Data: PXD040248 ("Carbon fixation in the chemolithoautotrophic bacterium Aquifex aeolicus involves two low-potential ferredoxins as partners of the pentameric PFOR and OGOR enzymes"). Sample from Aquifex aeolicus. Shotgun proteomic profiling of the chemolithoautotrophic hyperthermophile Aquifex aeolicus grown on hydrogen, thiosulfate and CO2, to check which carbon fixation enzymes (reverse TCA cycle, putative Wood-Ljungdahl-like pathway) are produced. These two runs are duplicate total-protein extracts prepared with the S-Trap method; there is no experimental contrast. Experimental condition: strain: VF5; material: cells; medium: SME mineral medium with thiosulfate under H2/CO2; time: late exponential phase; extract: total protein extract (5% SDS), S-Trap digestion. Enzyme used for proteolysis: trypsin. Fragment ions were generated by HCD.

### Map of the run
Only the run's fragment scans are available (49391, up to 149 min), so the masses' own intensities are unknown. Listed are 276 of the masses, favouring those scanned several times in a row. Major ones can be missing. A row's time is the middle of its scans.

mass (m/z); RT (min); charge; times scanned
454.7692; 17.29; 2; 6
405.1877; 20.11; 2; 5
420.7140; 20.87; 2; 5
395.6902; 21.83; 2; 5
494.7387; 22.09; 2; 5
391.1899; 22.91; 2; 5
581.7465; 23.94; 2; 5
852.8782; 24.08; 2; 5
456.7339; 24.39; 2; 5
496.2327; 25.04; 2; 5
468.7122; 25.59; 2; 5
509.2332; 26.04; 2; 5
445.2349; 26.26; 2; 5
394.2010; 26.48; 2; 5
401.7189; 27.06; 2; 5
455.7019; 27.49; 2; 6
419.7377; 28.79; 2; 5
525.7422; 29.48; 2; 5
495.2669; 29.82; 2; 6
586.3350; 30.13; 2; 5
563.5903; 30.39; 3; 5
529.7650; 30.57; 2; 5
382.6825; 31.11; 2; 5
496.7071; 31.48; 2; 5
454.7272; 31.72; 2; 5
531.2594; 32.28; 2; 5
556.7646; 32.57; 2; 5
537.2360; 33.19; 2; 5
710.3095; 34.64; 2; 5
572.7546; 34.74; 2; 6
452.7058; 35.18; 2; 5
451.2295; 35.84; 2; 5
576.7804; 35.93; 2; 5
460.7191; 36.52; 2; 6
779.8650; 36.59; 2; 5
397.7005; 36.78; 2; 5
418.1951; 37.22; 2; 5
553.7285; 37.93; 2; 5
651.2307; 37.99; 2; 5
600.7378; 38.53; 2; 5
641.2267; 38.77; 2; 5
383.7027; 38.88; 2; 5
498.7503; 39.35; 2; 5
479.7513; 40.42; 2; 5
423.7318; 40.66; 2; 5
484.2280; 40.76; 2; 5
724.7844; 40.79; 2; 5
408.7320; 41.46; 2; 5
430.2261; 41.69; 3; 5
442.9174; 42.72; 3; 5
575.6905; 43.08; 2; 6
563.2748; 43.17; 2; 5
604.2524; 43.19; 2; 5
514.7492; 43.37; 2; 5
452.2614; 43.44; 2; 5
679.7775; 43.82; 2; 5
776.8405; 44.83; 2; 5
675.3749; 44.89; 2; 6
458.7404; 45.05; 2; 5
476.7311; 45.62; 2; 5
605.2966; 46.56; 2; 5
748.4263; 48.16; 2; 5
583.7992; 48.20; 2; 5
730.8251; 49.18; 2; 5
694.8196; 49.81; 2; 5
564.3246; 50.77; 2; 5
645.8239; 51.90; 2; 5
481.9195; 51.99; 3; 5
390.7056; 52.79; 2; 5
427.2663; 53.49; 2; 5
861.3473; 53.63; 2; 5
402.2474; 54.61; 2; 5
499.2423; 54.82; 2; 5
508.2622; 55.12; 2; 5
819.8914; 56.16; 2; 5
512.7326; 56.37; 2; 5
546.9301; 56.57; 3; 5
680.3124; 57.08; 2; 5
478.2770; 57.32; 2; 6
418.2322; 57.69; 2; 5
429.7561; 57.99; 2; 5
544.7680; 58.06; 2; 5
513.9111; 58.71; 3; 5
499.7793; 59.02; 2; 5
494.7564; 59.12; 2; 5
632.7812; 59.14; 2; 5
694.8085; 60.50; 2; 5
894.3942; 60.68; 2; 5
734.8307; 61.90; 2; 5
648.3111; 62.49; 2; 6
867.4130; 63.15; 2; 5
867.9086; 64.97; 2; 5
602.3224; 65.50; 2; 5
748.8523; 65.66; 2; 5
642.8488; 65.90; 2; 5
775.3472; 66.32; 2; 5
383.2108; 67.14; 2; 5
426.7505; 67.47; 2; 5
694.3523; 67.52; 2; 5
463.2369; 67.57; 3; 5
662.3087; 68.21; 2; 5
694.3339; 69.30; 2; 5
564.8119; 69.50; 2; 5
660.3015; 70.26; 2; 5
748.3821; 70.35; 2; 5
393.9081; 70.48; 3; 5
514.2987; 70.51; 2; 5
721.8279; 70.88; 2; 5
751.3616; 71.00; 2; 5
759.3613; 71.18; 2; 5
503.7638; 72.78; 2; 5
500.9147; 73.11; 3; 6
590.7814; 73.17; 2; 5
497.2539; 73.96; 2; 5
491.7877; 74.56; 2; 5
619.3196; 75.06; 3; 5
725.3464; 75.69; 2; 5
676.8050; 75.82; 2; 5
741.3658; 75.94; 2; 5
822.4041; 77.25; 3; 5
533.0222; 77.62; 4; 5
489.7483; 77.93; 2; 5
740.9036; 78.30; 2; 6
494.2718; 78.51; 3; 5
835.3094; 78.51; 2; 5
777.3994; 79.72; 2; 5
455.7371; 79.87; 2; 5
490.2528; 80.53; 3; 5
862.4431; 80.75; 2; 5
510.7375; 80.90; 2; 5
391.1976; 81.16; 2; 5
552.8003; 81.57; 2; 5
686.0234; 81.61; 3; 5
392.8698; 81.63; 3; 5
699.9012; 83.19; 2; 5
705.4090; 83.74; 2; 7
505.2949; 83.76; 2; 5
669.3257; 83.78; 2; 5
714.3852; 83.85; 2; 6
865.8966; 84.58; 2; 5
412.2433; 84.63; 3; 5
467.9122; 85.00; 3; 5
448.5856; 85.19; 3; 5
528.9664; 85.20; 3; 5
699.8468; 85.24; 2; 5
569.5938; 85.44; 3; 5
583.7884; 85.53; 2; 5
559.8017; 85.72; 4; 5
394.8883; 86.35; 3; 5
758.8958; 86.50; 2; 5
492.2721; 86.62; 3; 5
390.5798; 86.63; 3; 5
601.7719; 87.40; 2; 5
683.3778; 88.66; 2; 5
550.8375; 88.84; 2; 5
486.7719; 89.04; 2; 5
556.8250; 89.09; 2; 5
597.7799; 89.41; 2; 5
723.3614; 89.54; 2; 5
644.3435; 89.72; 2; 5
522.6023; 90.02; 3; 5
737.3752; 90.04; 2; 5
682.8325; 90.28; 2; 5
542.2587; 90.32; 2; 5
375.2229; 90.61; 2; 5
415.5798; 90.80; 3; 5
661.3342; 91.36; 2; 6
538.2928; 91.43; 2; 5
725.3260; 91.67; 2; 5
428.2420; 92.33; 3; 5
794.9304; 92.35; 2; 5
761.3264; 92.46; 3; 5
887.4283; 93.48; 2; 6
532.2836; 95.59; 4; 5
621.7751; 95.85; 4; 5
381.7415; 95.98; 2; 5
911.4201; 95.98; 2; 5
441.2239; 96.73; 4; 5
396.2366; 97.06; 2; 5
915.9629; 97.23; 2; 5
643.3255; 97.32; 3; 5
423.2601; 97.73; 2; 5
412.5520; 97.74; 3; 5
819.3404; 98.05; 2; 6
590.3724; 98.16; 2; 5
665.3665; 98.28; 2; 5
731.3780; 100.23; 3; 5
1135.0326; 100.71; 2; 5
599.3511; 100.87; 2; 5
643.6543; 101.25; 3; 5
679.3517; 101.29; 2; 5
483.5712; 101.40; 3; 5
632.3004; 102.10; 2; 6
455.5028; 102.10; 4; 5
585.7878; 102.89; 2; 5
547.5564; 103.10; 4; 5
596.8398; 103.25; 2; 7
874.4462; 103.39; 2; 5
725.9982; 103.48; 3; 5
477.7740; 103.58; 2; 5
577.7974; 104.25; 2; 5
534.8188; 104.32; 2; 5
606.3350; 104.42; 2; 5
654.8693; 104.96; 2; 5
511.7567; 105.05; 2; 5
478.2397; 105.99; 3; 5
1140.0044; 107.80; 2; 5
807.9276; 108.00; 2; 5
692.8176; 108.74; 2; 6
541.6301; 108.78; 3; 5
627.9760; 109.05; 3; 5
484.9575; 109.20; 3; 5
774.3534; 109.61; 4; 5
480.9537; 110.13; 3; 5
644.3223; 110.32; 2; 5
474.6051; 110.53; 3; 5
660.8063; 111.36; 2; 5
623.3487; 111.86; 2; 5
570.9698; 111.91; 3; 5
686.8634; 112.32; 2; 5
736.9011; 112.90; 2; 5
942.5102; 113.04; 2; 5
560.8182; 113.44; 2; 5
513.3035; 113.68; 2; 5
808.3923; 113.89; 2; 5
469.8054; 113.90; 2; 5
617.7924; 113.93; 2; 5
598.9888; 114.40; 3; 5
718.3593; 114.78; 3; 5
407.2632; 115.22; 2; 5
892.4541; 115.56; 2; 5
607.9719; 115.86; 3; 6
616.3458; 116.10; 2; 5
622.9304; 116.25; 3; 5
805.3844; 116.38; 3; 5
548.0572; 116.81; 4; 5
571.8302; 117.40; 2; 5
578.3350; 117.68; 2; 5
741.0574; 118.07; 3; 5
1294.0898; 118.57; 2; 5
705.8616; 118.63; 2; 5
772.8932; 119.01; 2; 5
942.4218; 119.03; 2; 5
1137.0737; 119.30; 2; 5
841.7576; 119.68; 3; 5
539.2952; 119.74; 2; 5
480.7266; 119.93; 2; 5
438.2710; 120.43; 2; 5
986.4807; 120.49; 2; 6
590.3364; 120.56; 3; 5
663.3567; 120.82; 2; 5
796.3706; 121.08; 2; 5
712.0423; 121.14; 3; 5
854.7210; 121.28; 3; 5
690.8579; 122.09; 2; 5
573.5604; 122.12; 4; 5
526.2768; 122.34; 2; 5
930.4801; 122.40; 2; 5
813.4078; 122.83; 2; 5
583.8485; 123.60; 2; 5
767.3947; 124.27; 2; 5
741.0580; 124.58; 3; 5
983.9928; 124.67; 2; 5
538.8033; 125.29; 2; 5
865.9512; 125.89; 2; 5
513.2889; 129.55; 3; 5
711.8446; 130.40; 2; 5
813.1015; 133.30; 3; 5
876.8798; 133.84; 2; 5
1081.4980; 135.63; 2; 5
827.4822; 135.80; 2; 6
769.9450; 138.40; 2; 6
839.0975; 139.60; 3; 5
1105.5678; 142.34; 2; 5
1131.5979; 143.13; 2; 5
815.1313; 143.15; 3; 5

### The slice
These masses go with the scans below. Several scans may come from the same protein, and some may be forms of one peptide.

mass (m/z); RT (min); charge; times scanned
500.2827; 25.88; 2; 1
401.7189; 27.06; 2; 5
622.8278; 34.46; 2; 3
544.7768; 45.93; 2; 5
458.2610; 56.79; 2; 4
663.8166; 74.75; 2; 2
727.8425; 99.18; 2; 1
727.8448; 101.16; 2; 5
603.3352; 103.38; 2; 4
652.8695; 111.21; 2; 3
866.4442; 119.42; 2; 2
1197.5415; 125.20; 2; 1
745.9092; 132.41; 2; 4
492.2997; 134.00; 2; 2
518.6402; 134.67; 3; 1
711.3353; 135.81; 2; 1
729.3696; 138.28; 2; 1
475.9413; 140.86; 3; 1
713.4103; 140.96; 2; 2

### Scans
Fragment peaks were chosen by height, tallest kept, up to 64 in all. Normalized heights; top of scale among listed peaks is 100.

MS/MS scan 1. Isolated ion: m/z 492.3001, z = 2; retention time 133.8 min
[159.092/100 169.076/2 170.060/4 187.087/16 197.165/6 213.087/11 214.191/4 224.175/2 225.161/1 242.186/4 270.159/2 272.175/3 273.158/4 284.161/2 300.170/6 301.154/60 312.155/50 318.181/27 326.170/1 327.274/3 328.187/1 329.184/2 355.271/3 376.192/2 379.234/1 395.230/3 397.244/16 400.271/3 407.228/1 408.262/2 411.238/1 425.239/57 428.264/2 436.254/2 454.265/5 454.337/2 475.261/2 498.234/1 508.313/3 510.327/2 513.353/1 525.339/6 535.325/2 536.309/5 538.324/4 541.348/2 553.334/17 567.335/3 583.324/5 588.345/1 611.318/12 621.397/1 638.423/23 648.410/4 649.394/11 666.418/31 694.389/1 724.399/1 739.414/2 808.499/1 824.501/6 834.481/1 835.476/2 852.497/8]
Call: KLPDVIWI
Reliability: 0.99
Protein: Small ribosomal subunit protein uS2 (rpsB, O67809)
Labelled peaks: 159.092 W immonium | 214.191 a2 | 224.175 b2-H2O | 225.161 b2-NH3 | 242.186 b2 | 300.170 y2-H2O | 312.155 internal PDV | 318.181 y2 | 326.170 internal LPD | 328.187 internal DVI | 425.239 internal LPDV | 436.254 b4-H2O | 454.265 b4 | 525.339 a5 | 535.325 b5-H2O | 536.309 b5-NH3 | 553.334 b5 | 611.318 internal PDVIW | 638.423 a6 | 648.410 b6-H2O | 649.394 b6-NH3 | 666.418 b6 | 724.399 y6-H2O | 824.501 a7 | 834.481 b7-H2O | 835.476 b7-NH3 | 852.497 b7

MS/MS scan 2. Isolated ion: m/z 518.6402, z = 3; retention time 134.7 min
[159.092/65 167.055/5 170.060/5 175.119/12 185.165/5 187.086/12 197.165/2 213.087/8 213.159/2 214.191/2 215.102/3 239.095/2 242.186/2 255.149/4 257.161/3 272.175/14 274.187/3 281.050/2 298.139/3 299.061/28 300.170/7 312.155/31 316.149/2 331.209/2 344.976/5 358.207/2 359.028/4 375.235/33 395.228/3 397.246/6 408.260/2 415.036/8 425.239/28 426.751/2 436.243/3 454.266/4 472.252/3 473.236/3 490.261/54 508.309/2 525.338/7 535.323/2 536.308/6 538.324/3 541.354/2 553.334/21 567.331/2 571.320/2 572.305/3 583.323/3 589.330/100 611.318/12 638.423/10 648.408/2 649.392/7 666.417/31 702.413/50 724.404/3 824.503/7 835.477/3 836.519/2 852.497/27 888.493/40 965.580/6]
Relative to scan 1, this peptide measures about 570.31 Da heavier. Recurring here: that scan's b2, b4, b5, b6 and b7. Moved by the same mass: that scan's y2 to 888.493 (y7 here).
Call: KLPDVIWIVDTVR
Reliability: 0.99
Protein: Small ribosomal subunit protein uS2 (rpsB, O67809)
Labelled peaks: 159.092 W immonium | 175.119 y1 | 185.165 internal VI-CO | 213.087 internal PD | 213.159 internal VI | 214.191 a2 | 215.102 internal DV | 242.186 b2 | 257.161 y2-NH3 | 272.175 internal IW-CO | 274.187 y2 | 298.139 internal VDT-H2O | 300.170 internal IW | 312.155 internal PDV | 316.149 internal VDT | 358.207 y3-NH3 | 375.235 y3 | 425.239 internal LPDV | 426.751 b7++ | 454.266 b4 | 472.252 y4-H2O | 473.236 y4-NH3 | 490.261 y4 | 525.338 a5 | 535.323 b5-H2O | 536.308 b5-NH3 | 553.334 b5 | 571.320 y5-H2O | 572.305 y5-NH3 | 589.330 y5 | 611.318 internal PDVIW | 638.423 a6 | 648.408 b6-H2O | 649.392 b6-NH3 | 666.417 b6 | 702.413 y6 | 724.404 internal PDVIWI | 824.503 a7 | 835.477 b7-NH3 | 852.497 b7 | 888.493 y7 | 965.580 b8

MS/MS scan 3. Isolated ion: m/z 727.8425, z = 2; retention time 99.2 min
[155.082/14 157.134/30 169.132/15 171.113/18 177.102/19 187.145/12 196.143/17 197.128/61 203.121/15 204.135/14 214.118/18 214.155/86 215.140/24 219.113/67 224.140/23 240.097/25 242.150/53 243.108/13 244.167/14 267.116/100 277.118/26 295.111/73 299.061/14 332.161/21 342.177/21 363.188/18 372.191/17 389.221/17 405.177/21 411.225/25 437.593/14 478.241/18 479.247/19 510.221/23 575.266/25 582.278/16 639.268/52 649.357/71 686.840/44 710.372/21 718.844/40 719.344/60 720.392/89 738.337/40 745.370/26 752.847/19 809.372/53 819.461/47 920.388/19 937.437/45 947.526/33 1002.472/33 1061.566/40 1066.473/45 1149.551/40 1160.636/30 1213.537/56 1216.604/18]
Call: QLFEQAVEM(ox)SEK
Reliability: 0.99
Protein: Small ribosomal subunit protein uS2 (rpsB, O67809)
Labelled peaks: 214.155 a2 | 224.140 b2-H2O | 242.150 b2 | 363.188 y3 | 372.191 b3-NH3 | 389.221 b3 | 405.177 internal FEQ | 510.221 y4 | 575.266 y5-CH4SO | 639.268 y5 | 718.844 precursor-H2O++ | 719.344 precursor-NH3++ | 738.337 y6 | 745.370 y7-CH4SO | 809.372 y7 | 937.437 y8 | 1002.472 y9-CH4SO | 1066.473 y9 | 1149.551 y10-CH4SO | 1213.537 y10

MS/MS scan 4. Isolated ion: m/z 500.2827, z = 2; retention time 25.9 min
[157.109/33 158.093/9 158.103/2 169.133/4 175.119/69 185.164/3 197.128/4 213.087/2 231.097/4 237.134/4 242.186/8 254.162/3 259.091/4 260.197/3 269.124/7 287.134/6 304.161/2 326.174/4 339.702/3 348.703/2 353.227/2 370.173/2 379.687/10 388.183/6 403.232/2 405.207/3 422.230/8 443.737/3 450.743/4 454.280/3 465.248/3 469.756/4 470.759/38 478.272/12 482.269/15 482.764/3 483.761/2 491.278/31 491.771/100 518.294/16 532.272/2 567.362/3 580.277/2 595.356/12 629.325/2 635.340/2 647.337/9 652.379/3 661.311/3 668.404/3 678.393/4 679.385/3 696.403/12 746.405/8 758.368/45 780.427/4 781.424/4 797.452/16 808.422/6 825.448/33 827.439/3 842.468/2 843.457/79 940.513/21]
Call: RPVEITER
Reliability: 0.99
Protein: Small ribosomal subunit protein uS2 (rpsB, O67809)
Labelled peaks: 157.109 y1-H2O | 158.093 y1-NH3 | 169.133 internal PV-CO | 175.119 y1 | 197.128 internal PV | 213.087 internal TE-H2O | 231.097 internal TE | 237.134 b2-NH3 | 254.162 b2 | 287.134 y2-NH3 | 304.161 y2 | 339.702 b6-H2O++ | 348.703 b6++ | 353.227 b3 | 388.183 y3-NH3 | 405.207 y3 | 422.230 y7++ | 454.280 a4 | 465.248 b4-NH3 | 482.269 b4 | 491.278 precursor-H2O++ | 491.771 precursor-NH3++ | 518.294 y4 | 567.362 a5 | 595.356 b5 | 629.325 y5-H2O | 647.337 y5 | 668.404 a6 | 678.393 b6-H2O | 679.385 b6-NH3 | 696.403 b6 | 746.405 y6 | 797.452 a7 | 808.422 b7-NH3 | 825.448 b7 | 843.457 y7
Further peaks fit a co-eluting peptide: IKPEEVER (2+, m/z 500.28): 242.186 b2 | 403.232 y3 | 532.272 y4 | 661.311 y5 | 758.368 y6

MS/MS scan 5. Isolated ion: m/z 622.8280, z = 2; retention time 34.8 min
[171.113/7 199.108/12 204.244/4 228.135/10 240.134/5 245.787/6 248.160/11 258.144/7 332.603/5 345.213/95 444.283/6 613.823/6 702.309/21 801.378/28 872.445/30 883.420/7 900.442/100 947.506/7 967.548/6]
Call: RESAEEVVPTK
Reliability: 0.90
Protein: Small ribosomal subunit protein uS2 (rpsB, O67809)
Labelled peaks: 171.113 internal PT-CO | 199.108 internal PT | 248.160 y2 | 345.213 y3 | 444.283 y4 | 613.823 precursor-H2O++ | 702.309 b6 | 801.378 b7 | 872.445 a8 | 883.420 b8-NH3 | 900.442 b8

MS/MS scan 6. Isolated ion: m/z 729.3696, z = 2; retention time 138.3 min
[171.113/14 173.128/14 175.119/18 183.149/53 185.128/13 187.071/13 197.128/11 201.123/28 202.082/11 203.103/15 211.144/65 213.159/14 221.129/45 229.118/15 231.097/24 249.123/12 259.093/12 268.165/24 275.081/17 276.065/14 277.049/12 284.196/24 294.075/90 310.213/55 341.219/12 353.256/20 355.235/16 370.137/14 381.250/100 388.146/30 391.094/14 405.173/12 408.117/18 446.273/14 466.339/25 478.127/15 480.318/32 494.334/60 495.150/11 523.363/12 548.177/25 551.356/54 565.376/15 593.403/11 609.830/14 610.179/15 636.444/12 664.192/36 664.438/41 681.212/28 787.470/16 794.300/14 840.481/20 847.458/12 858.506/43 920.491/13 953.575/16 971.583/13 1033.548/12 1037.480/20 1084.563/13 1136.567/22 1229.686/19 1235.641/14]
Call: LGIPIVAIADSNC(cam)D
Reliability: 0.99
Protein: Small ribosomal subunit protein uS2 (rpsB, O67809)
Labelled peaks: 171.113 b2 | 268.165 internal GIP | 276.065 y2-H2O | 284.196 b3 | 294.075 y2 | 310.213 internal PIV | 353.256 a4 | 355.235 internal VAIA | 381.250 b4 | 388.146 internal ADSN | 391.094 y3-NH3 | 408.117 y3 | 466.339 a5 | 478.127 y4-NH3 | 494.334 b5 | 495.150 y4 | 593.403 b6 | 610.179 y5 | 636.444 a7 | 664.192 y6-NH3 | 664.438 b7 | 681.212 y6 | 794.300 y7

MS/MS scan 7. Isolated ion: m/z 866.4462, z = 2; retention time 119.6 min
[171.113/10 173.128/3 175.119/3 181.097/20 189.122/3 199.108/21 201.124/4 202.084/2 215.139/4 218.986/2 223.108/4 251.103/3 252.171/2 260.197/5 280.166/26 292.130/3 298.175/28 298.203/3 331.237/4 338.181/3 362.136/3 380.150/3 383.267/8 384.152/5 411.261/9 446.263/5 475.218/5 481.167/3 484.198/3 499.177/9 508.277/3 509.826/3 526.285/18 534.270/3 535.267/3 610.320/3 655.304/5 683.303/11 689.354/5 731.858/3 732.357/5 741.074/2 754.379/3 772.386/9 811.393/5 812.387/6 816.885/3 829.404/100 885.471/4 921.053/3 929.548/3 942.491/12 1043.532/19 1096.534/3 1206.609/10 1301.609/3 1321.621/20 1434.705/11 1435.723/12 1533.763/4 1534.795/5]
Call: PTVIDYTIPGNDDAIK
Reliability: 0.99
Protein: Small ribosomal subunit protein uS2 (rpsB, O67809)
Labelled peaks: 171.113 a2 | 173.128 internal TV-CO | 181.097 b2-H2O | 199.108 b2 | 201.124 internal TV | 215.139 internal TI | 260.197 y2 | 280.166 b3-H2O | 298.175 b3 | 331.237 y3 | 383.267 a4 | 384.152 internal PGND | 411.261 b4 | 446.263 y4 | 499.177 internal PGNDD | 508.277 b5-H2O | 526.285 b5 | 689.354 b6 | 732.357 y7 | 772.386 b7-H2O | 811.393 y8-H2O | 812.387 y8-NH3 | 829.404 y8 | 885.471 b8-H2O | 942.491 y9 | 1043.532 y10 | 1206.609 y11 | 1321.621 y12 | 1434.705 y13 | 1533.763 y14

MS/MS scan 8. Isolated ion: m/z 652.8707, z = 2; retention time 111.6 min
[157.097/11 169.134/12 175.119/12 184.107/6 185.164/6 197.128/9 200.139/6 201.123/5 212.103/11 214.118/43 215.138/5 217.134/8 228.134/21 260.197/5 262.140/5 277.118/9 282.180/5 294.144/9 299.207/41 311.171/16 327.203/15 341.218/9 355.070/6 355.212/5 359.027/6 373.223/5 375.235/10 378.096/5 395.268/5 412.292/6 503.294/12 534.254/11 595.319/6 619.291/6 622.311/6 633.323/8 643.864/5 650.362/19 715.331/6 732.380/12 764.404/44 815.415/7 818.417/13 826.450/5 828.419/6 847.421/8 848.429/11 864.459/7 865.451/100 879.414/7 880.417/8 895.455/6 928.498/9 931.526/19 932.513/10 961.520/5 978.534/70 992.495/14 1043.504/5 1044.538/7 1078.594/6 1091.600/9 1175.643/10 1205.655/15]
Call: VGGLLTNFQTVR
Reliability: 0.99
Protein: Small ribosomal subunit protein uS2 (rpsB, O67809)
Labelled peaks: 157.097 b2 | 175.119 y1 | 197.128 internal LT-H2O | 201.123 internal TV | 214.118 b3 | 215.138 internal LT | 228.134 internal GGL | 299.207 a4 | 327.203 b4 | 341.218 internal GGLL | 375.235 y3 | 503.294 y4 | 643.864 precursor-H2O++ | 650.362 y5 | 764.404 y6 | 848.429 y7-NH3 | 865.451 y7 | 978.534 y8 | 1205.655 y11

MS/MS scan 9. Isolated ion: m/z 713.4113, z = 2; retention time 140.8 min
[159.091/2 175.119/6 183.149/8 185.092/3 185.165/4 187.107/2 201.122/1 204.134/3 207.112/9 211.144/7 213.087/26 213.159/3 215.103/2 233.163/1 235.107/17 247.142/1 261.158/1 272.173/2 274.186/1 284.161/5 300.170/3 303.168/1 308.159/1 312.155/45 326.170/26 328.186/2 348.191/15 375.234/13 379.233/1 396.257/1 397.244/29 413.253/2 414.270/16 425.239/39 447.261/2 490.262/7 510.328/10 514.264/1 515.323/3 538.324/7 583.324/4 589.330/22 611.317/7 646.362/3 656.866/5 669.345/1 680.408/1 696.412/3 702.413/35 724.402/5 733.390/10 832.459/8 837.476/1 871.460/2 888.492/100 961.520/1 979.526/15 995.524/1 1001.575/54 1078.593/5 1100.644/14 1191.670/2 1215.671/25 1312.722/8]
Compared with scan 2, this peptide measures about 128.09 Da lighter. Recurring here: that scan's y1, y2, y3, y4, y5, y6 and y7. Moved by the same mass: scan 2's b4 to 326.170 (b3 here), b5 to 425.239 (b4 here), b6 to 538.324 (b5 here), b7 to 724.402 (b6 here).
Call: LPDVIWIVDTVR
Reliability: 0.99
Protein: Small ribosomal subunit protein uS2 (rpsB, O67809)
Labelled peaks: 159.091 W immonium | 175.119 y1 | 183.149 a2 | 185.092 internal PD-CO | 185.165 internal VI-CO | 187.107 internal DV-CO | 201.122 internal TV | 211.144 b2 | 213.087 internal PD | 213.159 internal VI | 215.103 internal DV | 272.173 internal IW-CO | 274.186 y2 | 300.170 internal IW | 308.159 b3-H2O | 312.155 internal PDV | 326.170 b3 | 328.186 internal DVI | 375.234 y3 | 397.244 a4 | 413.253 internal IWI | 425.239 b4 | 490.262 y4 | 510.328 a5 | 514.264 internal DVIW | 538.324 b5 | 589.330 y5 | 611.317 internal PDVIW | 656.866 y11++ | 702.413 y6 | 724.402 b6 | 871.460 y7-NH3 | 888.492 y7 | 1001.575 y8 | 1100.644 y9 | 1215.671 y10 | 1312.722 y11

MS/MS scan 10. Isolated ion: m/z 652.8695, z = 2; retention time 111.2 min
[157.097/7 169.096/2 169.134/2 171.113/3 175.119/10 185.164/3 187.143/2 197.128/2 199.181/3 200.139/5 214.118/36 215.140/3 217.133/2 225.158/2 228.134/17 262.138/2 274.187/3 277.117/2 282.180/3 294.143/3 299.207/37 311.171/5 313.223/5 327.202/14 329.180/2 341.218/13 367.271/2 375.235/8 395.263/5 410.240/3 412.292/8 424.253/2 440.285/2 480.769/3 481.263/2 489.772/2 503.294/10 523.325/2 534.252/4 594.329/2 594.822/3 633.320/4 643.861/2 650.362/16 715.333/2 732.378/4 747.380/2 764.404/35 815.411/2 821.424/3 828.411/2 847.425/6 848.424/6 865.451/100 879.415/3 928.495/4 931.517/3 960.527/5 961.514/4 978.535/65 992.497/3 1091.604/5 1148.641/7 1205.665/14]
Same precursor as scan 8 and at about the same time. Recurring here: scan 8's y1, y3, y4, y5, y6, y7, y8 and y11.
Call: VGGLLTNFQTVR
Reliability: 0.99
Protein: Small ribosomal subunit protein uS2 (rpsB, O67809)
Labelled peaks: 157.097 b2 | 171.113 internal GL | 175.119 y1 | 187.143 internal LT-CO | 197.128 internal LT-H2O | 214.118 b3 | 215.140 internal LT | 228.134 internal GGL | 274.187 y2 | 299.207 a4 | 311.171 internal LTN-H2O | 327.202 b4 | 329.180 internal LTN | 341.218 internal GGLL | 375.235 y3 | 412.292 a5 | 440.285 b5 | 480.769 y8-H2O++ | 481.263 y8-NH3++ | 489.772 y8++ | 503.294 y4 | 523.325 b6-H2O | 594.329 y11-H2O++ | 594.822 y11-NH3++ | 643.861 precursor-H2O++ | 650.362 y5 | 747.380 y6-NH3 | 764.404 y6 | 848.424 y7-NH3 | 865.451 y7 | 960.527 y8-H2O | 961.514 y8-NH3 | 978.535 y8 | 1148.641 y10 | 1205.665 y11

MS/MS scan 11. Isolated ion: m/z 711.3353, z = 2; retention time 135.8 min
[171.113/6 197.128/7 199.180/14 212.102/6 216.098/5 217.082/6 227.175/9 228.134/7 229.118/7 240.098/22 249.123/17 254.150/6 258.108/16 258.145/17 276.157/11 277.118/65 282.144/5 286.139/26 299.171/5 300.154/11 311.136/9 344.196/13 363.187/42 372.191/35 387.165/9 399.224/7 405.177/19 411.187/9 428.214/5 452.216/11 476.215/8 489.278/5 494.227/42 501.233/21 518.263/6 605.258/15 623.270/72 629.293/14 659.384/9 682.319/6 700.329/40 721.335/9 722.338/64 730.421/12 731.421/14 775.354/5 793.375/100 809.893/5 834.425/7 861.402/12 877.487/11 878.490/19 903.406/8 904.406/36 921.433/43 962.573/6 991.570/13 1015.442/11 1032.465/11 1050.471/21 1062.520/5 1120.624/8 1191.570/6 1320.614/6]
Call: (pyro)-QLFEQAVEMSEK
Reliability: 0.99
Protein: Small ribosomal subunit protein uS2 (rpsB, O67809)
Labelled peaks: 171.113 internal AV | 197.128 a2 | 217.082 internal SE | 229.118 internal VE | 240.098 internal EQ-H2O | 249.123 internal FE-CO | 258.108 internal EQ | 258.145 y2-H2O | 276.157 y2 | 277.118 internal FE | 299.171 internal QAV | 344.196 a3 | 363.187 y3 | 372.191 b3 | 387.165 internal FEQ-H2O | 405.177 internal FEQ | 428.214 internal EQAV | 452.216 y8-H2O++ | 476.215 y4-H2O | 494.227 y4 | 501.233 b4 | 518.263 internal LFEQ | 605.258 y5-H2O | 623.270 y5 | 629.293 b5 | 682.319 b6-H2O | 700.329 b6 | 722.338 y6 | 793.375 y7 | 904.406 y8-NH3 | 921.433 y8 | 1032.465 y9-H2O | 1050.471 y9
Further peaks fit a co-eluting peptide: EGIELFAGLGSAVR (2+, m/z 709.89): 300.154 b3 | 489.278 y5 | 659.384 y7 | 730.421 y8 | 877.487 y9

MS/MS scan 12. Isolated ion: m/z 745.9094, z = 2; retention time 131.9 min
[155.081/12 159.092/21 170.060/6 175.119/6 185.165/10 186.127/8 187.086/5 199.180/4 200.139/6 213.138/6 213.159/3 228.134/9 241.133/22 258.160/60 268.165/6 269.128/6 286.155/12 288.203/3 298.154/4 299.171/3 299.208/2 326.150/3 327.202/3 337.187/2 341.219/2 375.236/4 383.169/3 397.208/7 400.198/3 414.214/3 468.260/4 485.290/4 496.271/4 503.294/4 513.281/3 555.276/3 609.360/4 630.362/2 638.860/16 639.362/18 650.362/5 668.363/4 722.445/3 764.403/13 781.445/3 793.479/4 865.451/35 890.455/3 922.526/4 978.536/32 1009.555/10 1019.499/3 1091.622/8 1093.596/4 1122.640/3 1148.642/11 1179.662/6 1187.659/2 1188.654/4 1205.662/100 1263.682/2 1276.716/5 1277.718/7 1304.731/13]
Against scan 8, the neutral mass is about 186.08 Da heavier. Shared peaks include that scan's y1, y3, y4, y5, y6, y7, y8 and y11. Shifted by that mass: that scan's b3 to 400.198 (b4 here), b4 to 513.281 (b5 here).
Call: WVGGLLTNFQTVR
Reliability: 0.99
Protein: Small ribosomal subunit protein uS2 (rpsB, O67809)
Labelled peaks: 159.092 W immonium | 175.119 y1 | 228.134 internal GGL | 258.160 a2 | 286.155 b2 | 327.202 internal VGGL | 341.219 internal GGLL | 375.236 y3 | 400.198 b4 | 485.290 a5 | 503.294 y4 | 513.281 b5 | 650.362 y5 | 764.403 y6 | 865.451 y7 | 978.536 y8 | 1091.622 y9 | 1148.642 y10 | 1187.659 y11-H2O | 1205.662 y11 | 1304.731 y12
Further peaks fit a co-eluting peptide: LVPGLSEAILVSYK (2+, m/z 744.94): 213.159 b2 | 397.208 y3 | 609.360 y5 | 722.445 y6 | 793.479 y7 | 922.526 y8 | 1009.555 y9 | 1122.640 y10 | 1179.662 y11 | 1276.716 y12

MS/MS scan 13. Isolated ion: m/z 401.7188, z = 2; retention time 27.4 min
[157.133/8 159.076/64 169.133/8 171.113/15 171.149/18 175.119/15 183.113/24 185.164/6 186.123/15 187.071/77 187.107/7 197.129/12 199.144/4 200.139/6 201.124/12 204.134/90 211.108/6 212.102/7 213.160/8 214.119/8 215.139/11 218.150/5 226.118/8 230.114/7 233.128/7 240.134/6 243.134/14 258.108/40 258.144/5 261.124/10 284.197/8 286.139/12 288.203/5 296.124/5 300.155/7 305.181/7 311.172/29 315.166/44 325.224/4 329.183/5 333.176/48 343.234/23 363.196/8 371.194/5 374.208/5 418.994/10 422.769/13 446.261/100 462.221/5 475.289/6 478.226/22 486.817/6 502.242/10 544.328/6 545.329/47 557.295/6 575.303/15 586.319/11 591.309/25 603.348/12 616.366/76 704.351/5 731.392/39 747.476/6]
Call: ADAVLEGK
Reliability: 0.99
Protein: Small ribosomal subunit protein uS2 (rpsB, O67809)
Labelled peaks: 159.076 a2 | 171.113 internal AV | 185.164 internal VL-CO | 186.123 y2-H2O | 187.071 b2 | 187.107 y2-NH3 | 204.134 y2 | 213.160 internal VL | 215.139 internal LE-CO | 230.114 a3 | 243.134 internal LE | 258.108 b3 | 284.197 internal AVL | 286.139 internal DAV | 300.155 internal LEG | 315.166 y3-H2O | 333.176 y3 | 446.261 y4 | 545.329 y5 | 616.366 y6 | 731.392 y7

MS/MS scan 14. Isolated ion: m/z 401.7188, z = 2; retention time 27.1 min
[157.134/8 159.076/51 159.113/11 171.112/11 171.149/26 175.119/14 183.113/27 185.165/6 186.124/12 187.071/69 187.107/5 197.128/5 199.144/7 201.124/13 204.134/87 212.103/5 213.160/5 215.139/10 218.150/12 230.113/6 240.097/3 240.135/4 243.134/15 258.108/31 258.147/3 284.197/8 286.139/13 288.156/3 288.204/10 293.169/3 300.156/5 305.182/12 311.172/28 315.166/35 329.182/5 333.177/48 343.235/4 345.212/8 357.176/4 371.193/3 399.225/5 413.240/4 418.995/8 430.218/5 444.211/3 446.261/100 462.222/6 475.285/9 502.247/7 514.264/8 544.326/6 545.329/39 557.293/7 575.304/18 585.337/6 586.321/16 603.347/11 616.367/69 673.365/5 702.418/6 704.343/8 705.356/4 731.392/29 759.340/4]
Same precursor as scan 13 and at about the same time. Shared peaks include scan 13's b2, b3, y2, y3, y4, y5, y6 and y7.
Call: ADAVLEGK
Reliability: 0.99
Protein: Small ribosomal subunit protein uS2 (rpsB, O67809)
Labelled peaks: 159.076 a2 | 171.112 internal AV | 185.165 internal VL-CO | 186.124 y2-H2O | 187.071 b2 | 187.107 y2-NH3 | 204.134 y2 | 213.160 internal VL | 215.139 internal LE-CO | 230.113 a3 | 240.097 b3-H2O | 243.134 internal LE | 258.108 b3 | 284.197 internal AVL | 286.139 internal DAV | 300.156 internal LEG | 315.166 y3-H2O | 329.182 a4 | 333.177 y3 | 357.176 b4 | 399.225 internal DAVL | 413.240 internal AVLE | 446.261 y4 | 545.329 y5 | 616.367 y6 | 731.392 y7

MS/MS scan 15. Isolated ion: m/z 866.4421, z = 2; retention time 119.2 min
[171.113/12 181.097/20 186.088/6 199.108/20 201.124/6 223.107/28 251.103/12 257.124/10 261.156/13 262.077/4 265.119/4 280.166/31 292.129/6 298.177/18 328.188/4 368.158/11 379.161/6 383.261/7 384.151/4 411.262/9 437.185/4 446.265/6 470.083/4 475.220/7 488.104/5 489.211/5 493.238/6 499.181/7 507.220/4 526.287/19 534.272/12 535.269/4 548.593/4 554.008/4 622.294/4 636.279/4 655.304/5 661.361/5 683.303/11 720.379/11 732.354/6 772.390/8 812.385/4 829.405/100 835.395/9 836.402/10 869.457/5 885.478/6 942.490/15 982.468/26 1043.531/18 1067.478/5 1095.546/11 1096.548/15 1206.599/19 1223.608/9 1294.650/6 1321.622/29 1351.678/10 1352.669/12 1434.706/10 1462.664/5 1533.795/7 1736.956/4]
The same precursor as scan 7 and at about the same time. Shared peaks include that scan's y7, y8, y9, y10, y11, y12, y13 and y14.
Call: PTVIDYTIPGNDDAIK
Reliability: 0.99
Protein: Small ribosomal subunit protein uS2 (rpsB, O67809)
Labelled peaks: 171.113 a2 | 181.097 b2-H2O | 199.108 b2 | 201.124 internal TV | 265.119 internal YT | 280.166 b3-H2O | 298.177 b3 | 328.188 internal VID | 384.151 internal PGND | 411.262 b4 | 446.265 y4 | 499.181 internal PGNDD | 526.287 b5 | 732.354 y7 | 772.390 b7-H2O | 812.385 y8-NH3 | 829.405 y8 | 885.478 b8-H2O | 942.490 y9 | 1043.531 y10 | 1206.599 y11 | 1321.622 y12 | 1434.706 y13 | 1533.795 y14

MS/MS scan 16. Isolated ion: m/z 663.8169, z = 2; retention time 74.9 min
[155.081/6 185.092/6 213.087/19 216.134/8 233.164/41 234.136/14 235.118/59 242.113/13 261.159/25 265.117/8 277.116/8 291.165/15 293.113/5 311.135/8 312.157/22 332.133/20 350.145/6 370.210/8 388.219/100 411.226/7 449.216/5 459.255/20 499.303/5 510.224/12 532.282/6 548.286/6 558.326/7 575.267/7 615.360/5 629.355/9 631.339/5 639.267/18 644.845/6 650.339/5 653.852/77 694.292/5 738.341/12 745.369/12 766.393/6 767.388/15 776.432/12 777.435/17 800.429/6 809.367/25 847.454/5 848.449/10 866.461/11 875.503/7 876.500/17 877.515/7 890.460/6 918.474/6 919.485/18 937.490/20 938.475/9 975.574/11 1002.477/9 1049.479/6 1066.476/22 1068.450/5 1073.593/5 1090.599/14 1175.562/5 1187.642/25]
Relative to scan 3, the neutral mass is about 128.05 Da lighter. The peaks in common include that scan's y4, y5, y6, y7 and y9.
Call: LFEQAVEM(ox)SEK
Reliability: 0.99
Protein: Small ribosomal subunit protein uS2 (rpsB, O67809)
Labelled peaks: 233.164 a2 | 261.159 b2 | 311.135 y5-H2O++ | 510.224 y4 | 575.267 y5-CH4SO | 639.267 y5 | 738.341 y6 | 745.369 y7-CH4SO | 809.367 y7 | 1002.477 y9-CH4SO | 1066.476 y9

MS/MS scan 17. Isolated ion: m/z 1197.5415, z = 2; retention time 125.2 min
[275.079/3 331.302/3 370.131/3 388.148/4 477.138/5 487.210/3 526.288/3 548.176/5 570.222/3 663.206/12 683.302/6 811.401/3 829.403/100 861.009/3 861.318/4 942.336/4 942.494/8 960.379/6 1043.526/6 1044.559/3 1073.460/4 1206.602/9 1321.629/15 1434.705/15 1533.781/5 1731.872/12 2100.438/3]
Compared with scan 7, the neutral mass is about 662.19 Da heavier. The peaks in common include that scan's y8, y9, y10, y11, y12, y13 and y14. Shifted by that mass: that scan's b2 to 861.318 (b8 here), b3 to 960.379 (b9 here), b4 to 1073.460 (b10 here).
Call: ADSNC(cam)DPTVIDYTIPGNDDAIK
Reliability: 0.90
Protein: Small ribosomal subunit protein uS2 (rpsB, O67809)
Labelled peaks: 275.079 internal NC(cam) | 370.131 b4-H2O | 388.148 b4 | 477.138 internal DSNC(cam) | 526.288 internal PTVID | 548.176 b5 | 663.206 b6 | 811.401 y8-H2O | 829.403 y8 | 861.318 b8 | 942.494 y9 | 960.379 b9 | 1043.526 y10 | 1073.460 b10 | 1206.602 y11 | 1321.629 y12 | 1434.705 y13 | 1533.781 y14 | 1731.872 y16

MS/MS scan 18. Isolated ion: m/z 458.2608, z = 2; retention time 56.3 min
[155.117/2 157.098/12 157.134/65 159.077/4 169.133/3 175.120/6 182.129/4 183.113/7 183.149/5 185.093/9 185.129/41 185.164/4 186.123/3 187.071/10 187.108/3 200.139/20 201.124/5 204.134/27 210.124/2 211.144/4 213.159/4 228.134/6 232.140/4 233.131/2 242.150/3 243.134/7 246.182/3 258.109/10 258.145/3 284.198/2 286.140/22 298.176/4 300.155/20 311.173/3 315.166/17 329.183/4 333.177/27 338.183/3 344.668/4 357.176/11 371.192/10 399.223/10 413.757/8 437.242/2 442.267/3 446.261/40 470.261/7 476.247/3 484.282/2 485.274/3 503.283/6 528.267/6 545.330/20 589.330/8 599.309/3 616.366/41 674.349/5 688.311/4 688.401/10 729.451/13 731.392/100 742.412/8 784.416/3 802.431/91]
Relative to scan 13, the neutral mass is about 113.08 Da heavier. Recurring here: that scan's y2, y3, y4, y5, y6 and y7. Shifted by that mass: scan 13's b2 to 300.155 (b3 here), b3 to 371.192 (b4 here).
Call: IADAVLEGK
Reliability: 0.99
Protein: Small ribosomal subunit protein uS2 (rpsB, O67809)
Labelled peaks: 157.134 a2 | 159.077 internal AD-CO | 185.129 b2 | 185.164 internal VL-CO | 186.123 y2-H2O | 187.071 internal AD | 187.108 y2-NH3 | 204.134 y2 | 213.159 internal VL | 243.134 internal LE | 258.109 internal ADA | 284.198 internal AVL | 286.140 internal DAV | 300.155 b3 | 315.166 y3-H2O | 333.177 y3 | 357.176 internal ADAV | 371.192 b4 | 399.223 internal DAVL | 442.267 a5 | 446.261 y4 | 470.261 b5 | 545.330 y5 | 616.366 y6 | 731.392 y7 | 784.416 y8-H2O | 802.431 y8

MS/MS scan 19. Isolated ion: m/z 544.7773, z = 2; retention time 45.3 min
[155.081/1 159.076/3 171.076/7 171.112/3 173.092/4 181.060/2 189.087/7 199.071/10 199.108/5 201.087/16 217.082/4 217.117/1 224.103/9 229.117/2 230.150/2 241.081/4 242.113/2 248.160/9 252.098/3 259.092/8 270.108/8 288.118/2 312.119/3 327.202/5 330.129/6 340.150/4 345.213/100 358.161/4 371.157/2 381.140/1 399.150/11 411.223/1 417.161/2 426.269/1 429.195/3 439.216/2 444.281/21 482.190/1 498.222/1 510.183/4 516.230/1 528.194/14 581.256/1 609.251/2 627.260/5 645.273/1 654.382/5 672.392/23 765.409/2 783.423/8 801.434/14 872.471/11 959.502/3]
Compared with scan 5, this peptide measures about 156.10 Da lighter. Shared peaks include scan 5's y2, y3 and y4. Shifted by that mass: scan 5's b7 to 645.273 (b6 here).
Call: ESAEEVVPTK
Reliability: 0.99
Protein: Small ribosomal subunit protein uS2 (rpsB, O67809)
Labelled peaks: 159.076 internal SA | 171.112 internal PT-CO | 173.092 internal AE-CO | 189.087 a2 | 199.071 b2-H2O | 199.108 internal PT | 201.087 internal AE | 217.082 b2 | 229.117 internal EV | 230.150 y2-H2O | 241.081 internal EE-H2O | 248.160 y2 | 259.092 internal EE | 270.108 b3-H2O | 288.118 b3 | 312.119 internal AEE-H2O | 327.202 y3-H2O | 330.129 internal AEE | 340.150 internal EEV-H2O | 345.213 y3 | 358.161 internal EEV | 399.150 b4-H2O | 417.161 b4 | 426.269 y4-H2O | 429.195 internal AEEV | 444.281 y4 | 528.194 b5-H2O | 627.260 b6-H2O | 645.273 b6 | 654.382 y6-H2O | 672.392 y6 | 783.423 y7-H2O | 801.434 y7 | 872.471 y8 | 959.502 y9

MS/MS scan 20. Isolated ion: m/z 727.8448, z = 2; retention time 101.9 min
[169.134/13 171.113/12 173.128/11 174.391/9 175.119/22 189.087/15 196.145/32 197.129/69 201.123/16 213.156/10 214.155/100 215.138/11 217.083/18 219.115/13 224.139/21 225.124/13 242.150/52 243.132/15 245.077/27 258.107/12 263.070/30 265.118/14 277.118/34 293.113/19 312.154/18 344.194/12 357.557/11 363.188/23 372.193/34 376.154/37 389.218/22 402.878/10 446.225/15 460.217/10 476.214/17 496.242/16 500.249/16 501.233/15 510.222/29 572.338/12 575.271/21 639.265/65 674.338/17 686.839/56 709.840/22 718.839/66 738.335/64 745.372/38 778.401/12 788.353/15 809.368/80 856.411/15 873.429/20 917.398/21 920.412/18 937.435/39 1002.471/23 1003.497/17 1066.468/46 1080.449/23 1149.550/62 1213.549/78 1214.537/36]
Same precursor as scan 3, but 3 min later. Recurring here: that scan's y3, y4, y5, y6, y7, y8, y9 and y10.
Call: QLFEQAVEM(ox)SEK
Reliability: 0.99
Protein: Small ribosomal subunit protein uS2 (rpsB, O67809)
Labelled peaks: 171.113 internal AV | 189.087 internal SE-CO | 214.155 a2 | 217.083 internal SE | 224.139 b2-H2O | 225.124 b2-NH3 | 242.150 b2 | 258.107 internal EQ | 277.118 internal FE | 363.188 y3 | 372.193 b3-NH3 | 376.154 internal VEM(ox) | 389.218 b3 | 446.225 y4-CH4SO | 460.217 y8-H2O++ | 476.214 internal FEQA | 500.249 b4-H2O | 501.233 b4-NH3 | 510.222 y4 | 575.271 y5-CH4SO | 639.265 y5 | 674.338 y6-CH4SO | 718.839 precursor-H2O++ | 738.335 y6 | 745.372 y7-CH4SO | 809.368 y7 | 873.429 y8-CH4SO | 920.412 y8-NH3 | 937.435 y8 | 1002.471 y9-CH4SO | 1066.468 y9 | 1213.549 y10

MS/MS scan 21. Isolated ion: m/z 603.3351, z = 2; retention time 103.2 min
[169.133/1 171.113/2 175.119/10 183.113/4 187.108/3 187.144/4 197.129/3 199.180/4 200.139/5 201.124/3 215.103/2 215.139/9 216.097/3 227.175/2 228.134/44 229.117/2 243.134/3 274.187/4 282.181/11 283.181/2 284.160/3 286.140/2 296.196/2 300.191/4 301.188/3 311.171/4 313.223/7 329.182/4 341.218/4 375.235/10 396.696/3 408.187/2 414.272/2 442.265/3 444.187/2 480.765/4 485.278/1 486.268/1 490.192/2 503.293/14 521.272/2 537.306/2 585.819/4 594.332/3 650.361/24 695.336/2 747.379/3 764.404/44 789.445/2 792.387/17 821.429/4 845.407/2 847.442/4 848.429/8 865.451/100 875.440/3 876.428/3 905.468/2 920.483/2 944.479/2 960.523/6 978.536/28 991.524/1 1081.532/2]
Against scan 10, this peptide measures about 99.07 Da lighter. Recurring here: scan 10's y1, y2, y3, y4, y5, y6, y7 and y8. Moved by the same mass: scan 10's b4 to 228.134 (b3 here), b5 to 341.218 (b4 here).
Call: GGLLTNFQTVR
Reliability: 0.99
Protein: Small ribosomal subunit protein uS2 (rpsB, O67809)
Labelled peaks: 171.113 internal GL | 175.119 y1 | 183.113 internal TV-H2O | 187.144 internal LT-CO | 197.129 internal LT-H2O | 199.180 internal LL-CO | 200.139 a3 | 201.124 internal TV | 215.139 internal LT | 216.097 internal TN | 227.175 internal LL | 228.134 b3 | 274.187 y2 | 311.171 internal LTN-H2O | 313.223 a4 | 329.182 internal LTN | 341.218 b4 | 375.235 y3 | 414.272 a5 | 442.265 b5 | 480.765 y8-H2O++ | 485.278 y4-H2O | 486.268 y4-NH3 | 503.293 y4 | 537.306 y9-H2O++ | 594.332 precursor-H2O++ | 650.361 y5 | 747.379 y6-NH3 | 764.404 y6 | 847.442 y7-H2O | 848.429 y7-NH3 | 865.451 y7 | 960.523 y8-H2O | 978.536 y8

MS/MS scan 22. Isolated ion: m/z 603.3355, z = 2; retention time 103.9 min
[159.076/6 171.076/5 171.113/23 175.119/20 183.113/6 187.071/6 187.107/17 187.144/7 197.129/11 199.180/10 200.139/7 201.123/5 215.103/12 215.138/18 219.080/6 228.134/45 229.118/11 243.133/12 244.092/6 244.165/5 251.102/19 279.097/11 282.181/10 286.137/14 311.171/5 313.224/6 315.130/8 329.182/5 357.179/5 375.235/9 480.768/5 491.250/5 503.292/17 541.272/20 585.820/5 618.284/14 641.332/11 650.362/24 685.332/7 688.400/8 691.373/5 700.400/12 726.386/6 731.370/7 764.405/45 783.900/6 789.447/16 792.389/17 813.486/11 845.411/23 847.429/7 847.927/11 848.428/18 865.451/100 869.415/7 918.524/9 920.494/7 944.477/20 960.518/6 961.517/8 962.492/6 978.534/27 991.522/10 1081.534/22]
Same precursor as scan 21. Shared peaks include scan 21's b3, y1, y3, y4, y5, y6, y7 and y8.
Call: GGLLTNFQTVR
Reliability: 0.99
Protein: Small ribosomal subunit protein uS2 (rpsB, O67809)
Labelled peaks: 175.119 y1 | 200.139 a3 | 228.134 b3 | 311.171 internal LTN-H2O | 329.182 internal LTN | 375.235 y3 | 480.768 y8-H2O++ | 503.292 y4 | 650.362 y5 | 764.405 y6 | 848.428 y7-NH3 | 865.451 y7 | 960.518 y8-H2O | 961.517 y8-NH3 | 978.534 y8

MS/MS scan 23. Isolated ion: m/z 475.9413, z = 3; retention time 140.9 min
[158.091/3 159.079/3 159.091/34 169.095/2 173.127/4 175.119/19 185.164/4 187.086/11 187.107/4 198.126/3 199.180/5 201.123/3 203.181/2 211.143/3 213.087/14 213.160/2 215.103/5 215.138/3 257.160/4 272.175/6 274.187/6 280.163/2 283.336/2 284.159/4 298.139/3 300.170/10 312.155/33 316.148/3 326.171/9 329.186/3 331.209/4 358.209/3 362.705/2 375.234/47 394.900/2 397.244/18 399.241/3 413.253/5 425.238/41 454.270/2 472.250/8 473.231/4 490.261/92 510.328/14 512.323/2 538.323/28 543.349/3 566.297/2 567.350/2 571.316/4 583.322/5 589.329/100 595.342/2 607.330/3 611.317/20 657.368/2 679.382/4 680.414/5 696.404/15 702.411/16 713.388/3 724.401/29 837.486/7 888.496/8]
Same neutral mass as scan 9, in a different charge state and at about the same time. The peaks in common include scan 9's b6, y1, y2, y3, y4, y5, y6 and y7.
Call: LPDVIWIVDTVR
Reliability: 0.99
Protein: Small ribosomal subunit protein uS2 (rpsB, O67809)
Labelled peaks: 158.091 y1-NH3 | 159.091 W immonium | 173.127 internal TV-CO | 175.119 y1 | 185.164 internal VI-CO | 187.107 internal DV-CO | 201.123 internal TV | 211.143 b2 | 213.087 internal PD | 213.160 internal VI | 215.103 internal DV | 257.160 y2-NH3 | 272.175 internal IW-CO | 274.187 y2 | 298.139 internal VDT-H2O | 300.170 internal IW | 312.155 internal PDV | 316.148 internal VDT | 326.171 b3 | 358.209 y3-NH3 | 375.234 y3 | 397.244 a4 | 399.241 internal VIW | 413.253 internal IWI | 425.238 b4 | 472.250 y4-H2O | 473.231 y4-NH3 | 490.261 y4 | 510.328 a5 | 512.323 internal VIWI | 538.323 b5 | 571.316 y5-H2O | 589.329 y5 | 611.317 internal PDVIW | 696.404 a6 | 702.411 y6 | 724.401 b6 | 837.486 b7 | 888.496 y7

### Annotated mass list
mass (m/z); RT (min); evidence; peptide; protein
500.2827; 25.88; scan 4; RPVEITER; rpsB
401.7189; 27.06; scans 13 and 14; ADAVLEGK; rpsB
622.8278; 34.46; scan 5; RESAEEVVPTK; rpsB
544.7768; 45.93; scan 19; ESAEEVVPTK; rpsB
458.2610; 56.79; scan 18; IADAVLEGK; rpsB
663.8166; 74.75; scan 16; LFEQAVEM(ox)SEK; rpsB
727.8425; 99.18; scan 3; QLFEQAVEM(ox)SEK; rpsB
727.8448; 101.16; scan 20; QLFEQAVEM(ox)SEK; rpsB
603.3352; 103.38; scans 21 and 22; GGLLTNFQTVR; rpsB
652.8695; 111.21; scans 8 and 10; VGGLLTNFQTVR; rpsB
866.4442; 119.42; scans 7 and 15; PTVIDYTIPGNDDAIK; rpsB
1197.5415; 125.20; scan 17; ADSNC(cam)DPTVIDYTIPGNDDAIK; rpsB
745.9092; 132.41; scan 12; WVGGLLTNFQTVR; rpsB
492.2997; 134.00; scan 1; KLPDVIWI; rpsB
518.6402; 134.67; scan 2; KLPDVIWIVDTVR; rpsB
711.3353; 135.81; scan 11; (pyro)-QLFEQAVEMSEK; rpsB
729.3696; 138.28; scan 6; LGIPIVAIADSNC(cam)D; rpsB
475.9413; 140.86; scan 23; LPDVIWIVDTVR; rpsB
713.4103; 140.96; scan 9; LPDVIWIVDTVR; rpsB

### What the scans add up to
- Scans 1, 2, 3, 4, 5, 6, 7, 8, 9, 10, 11, 12, 13, 14, 15, 16, 17, 18, 19, 20, 21, 22 and 23: 16 peptides of Small ribosomal subunit protein uS2 (rpsB, O67809). These scans cover residues 96-108, 156-168, 179-208, 217-225, 228-238, 241-248 and 251-262 of its 274 residues.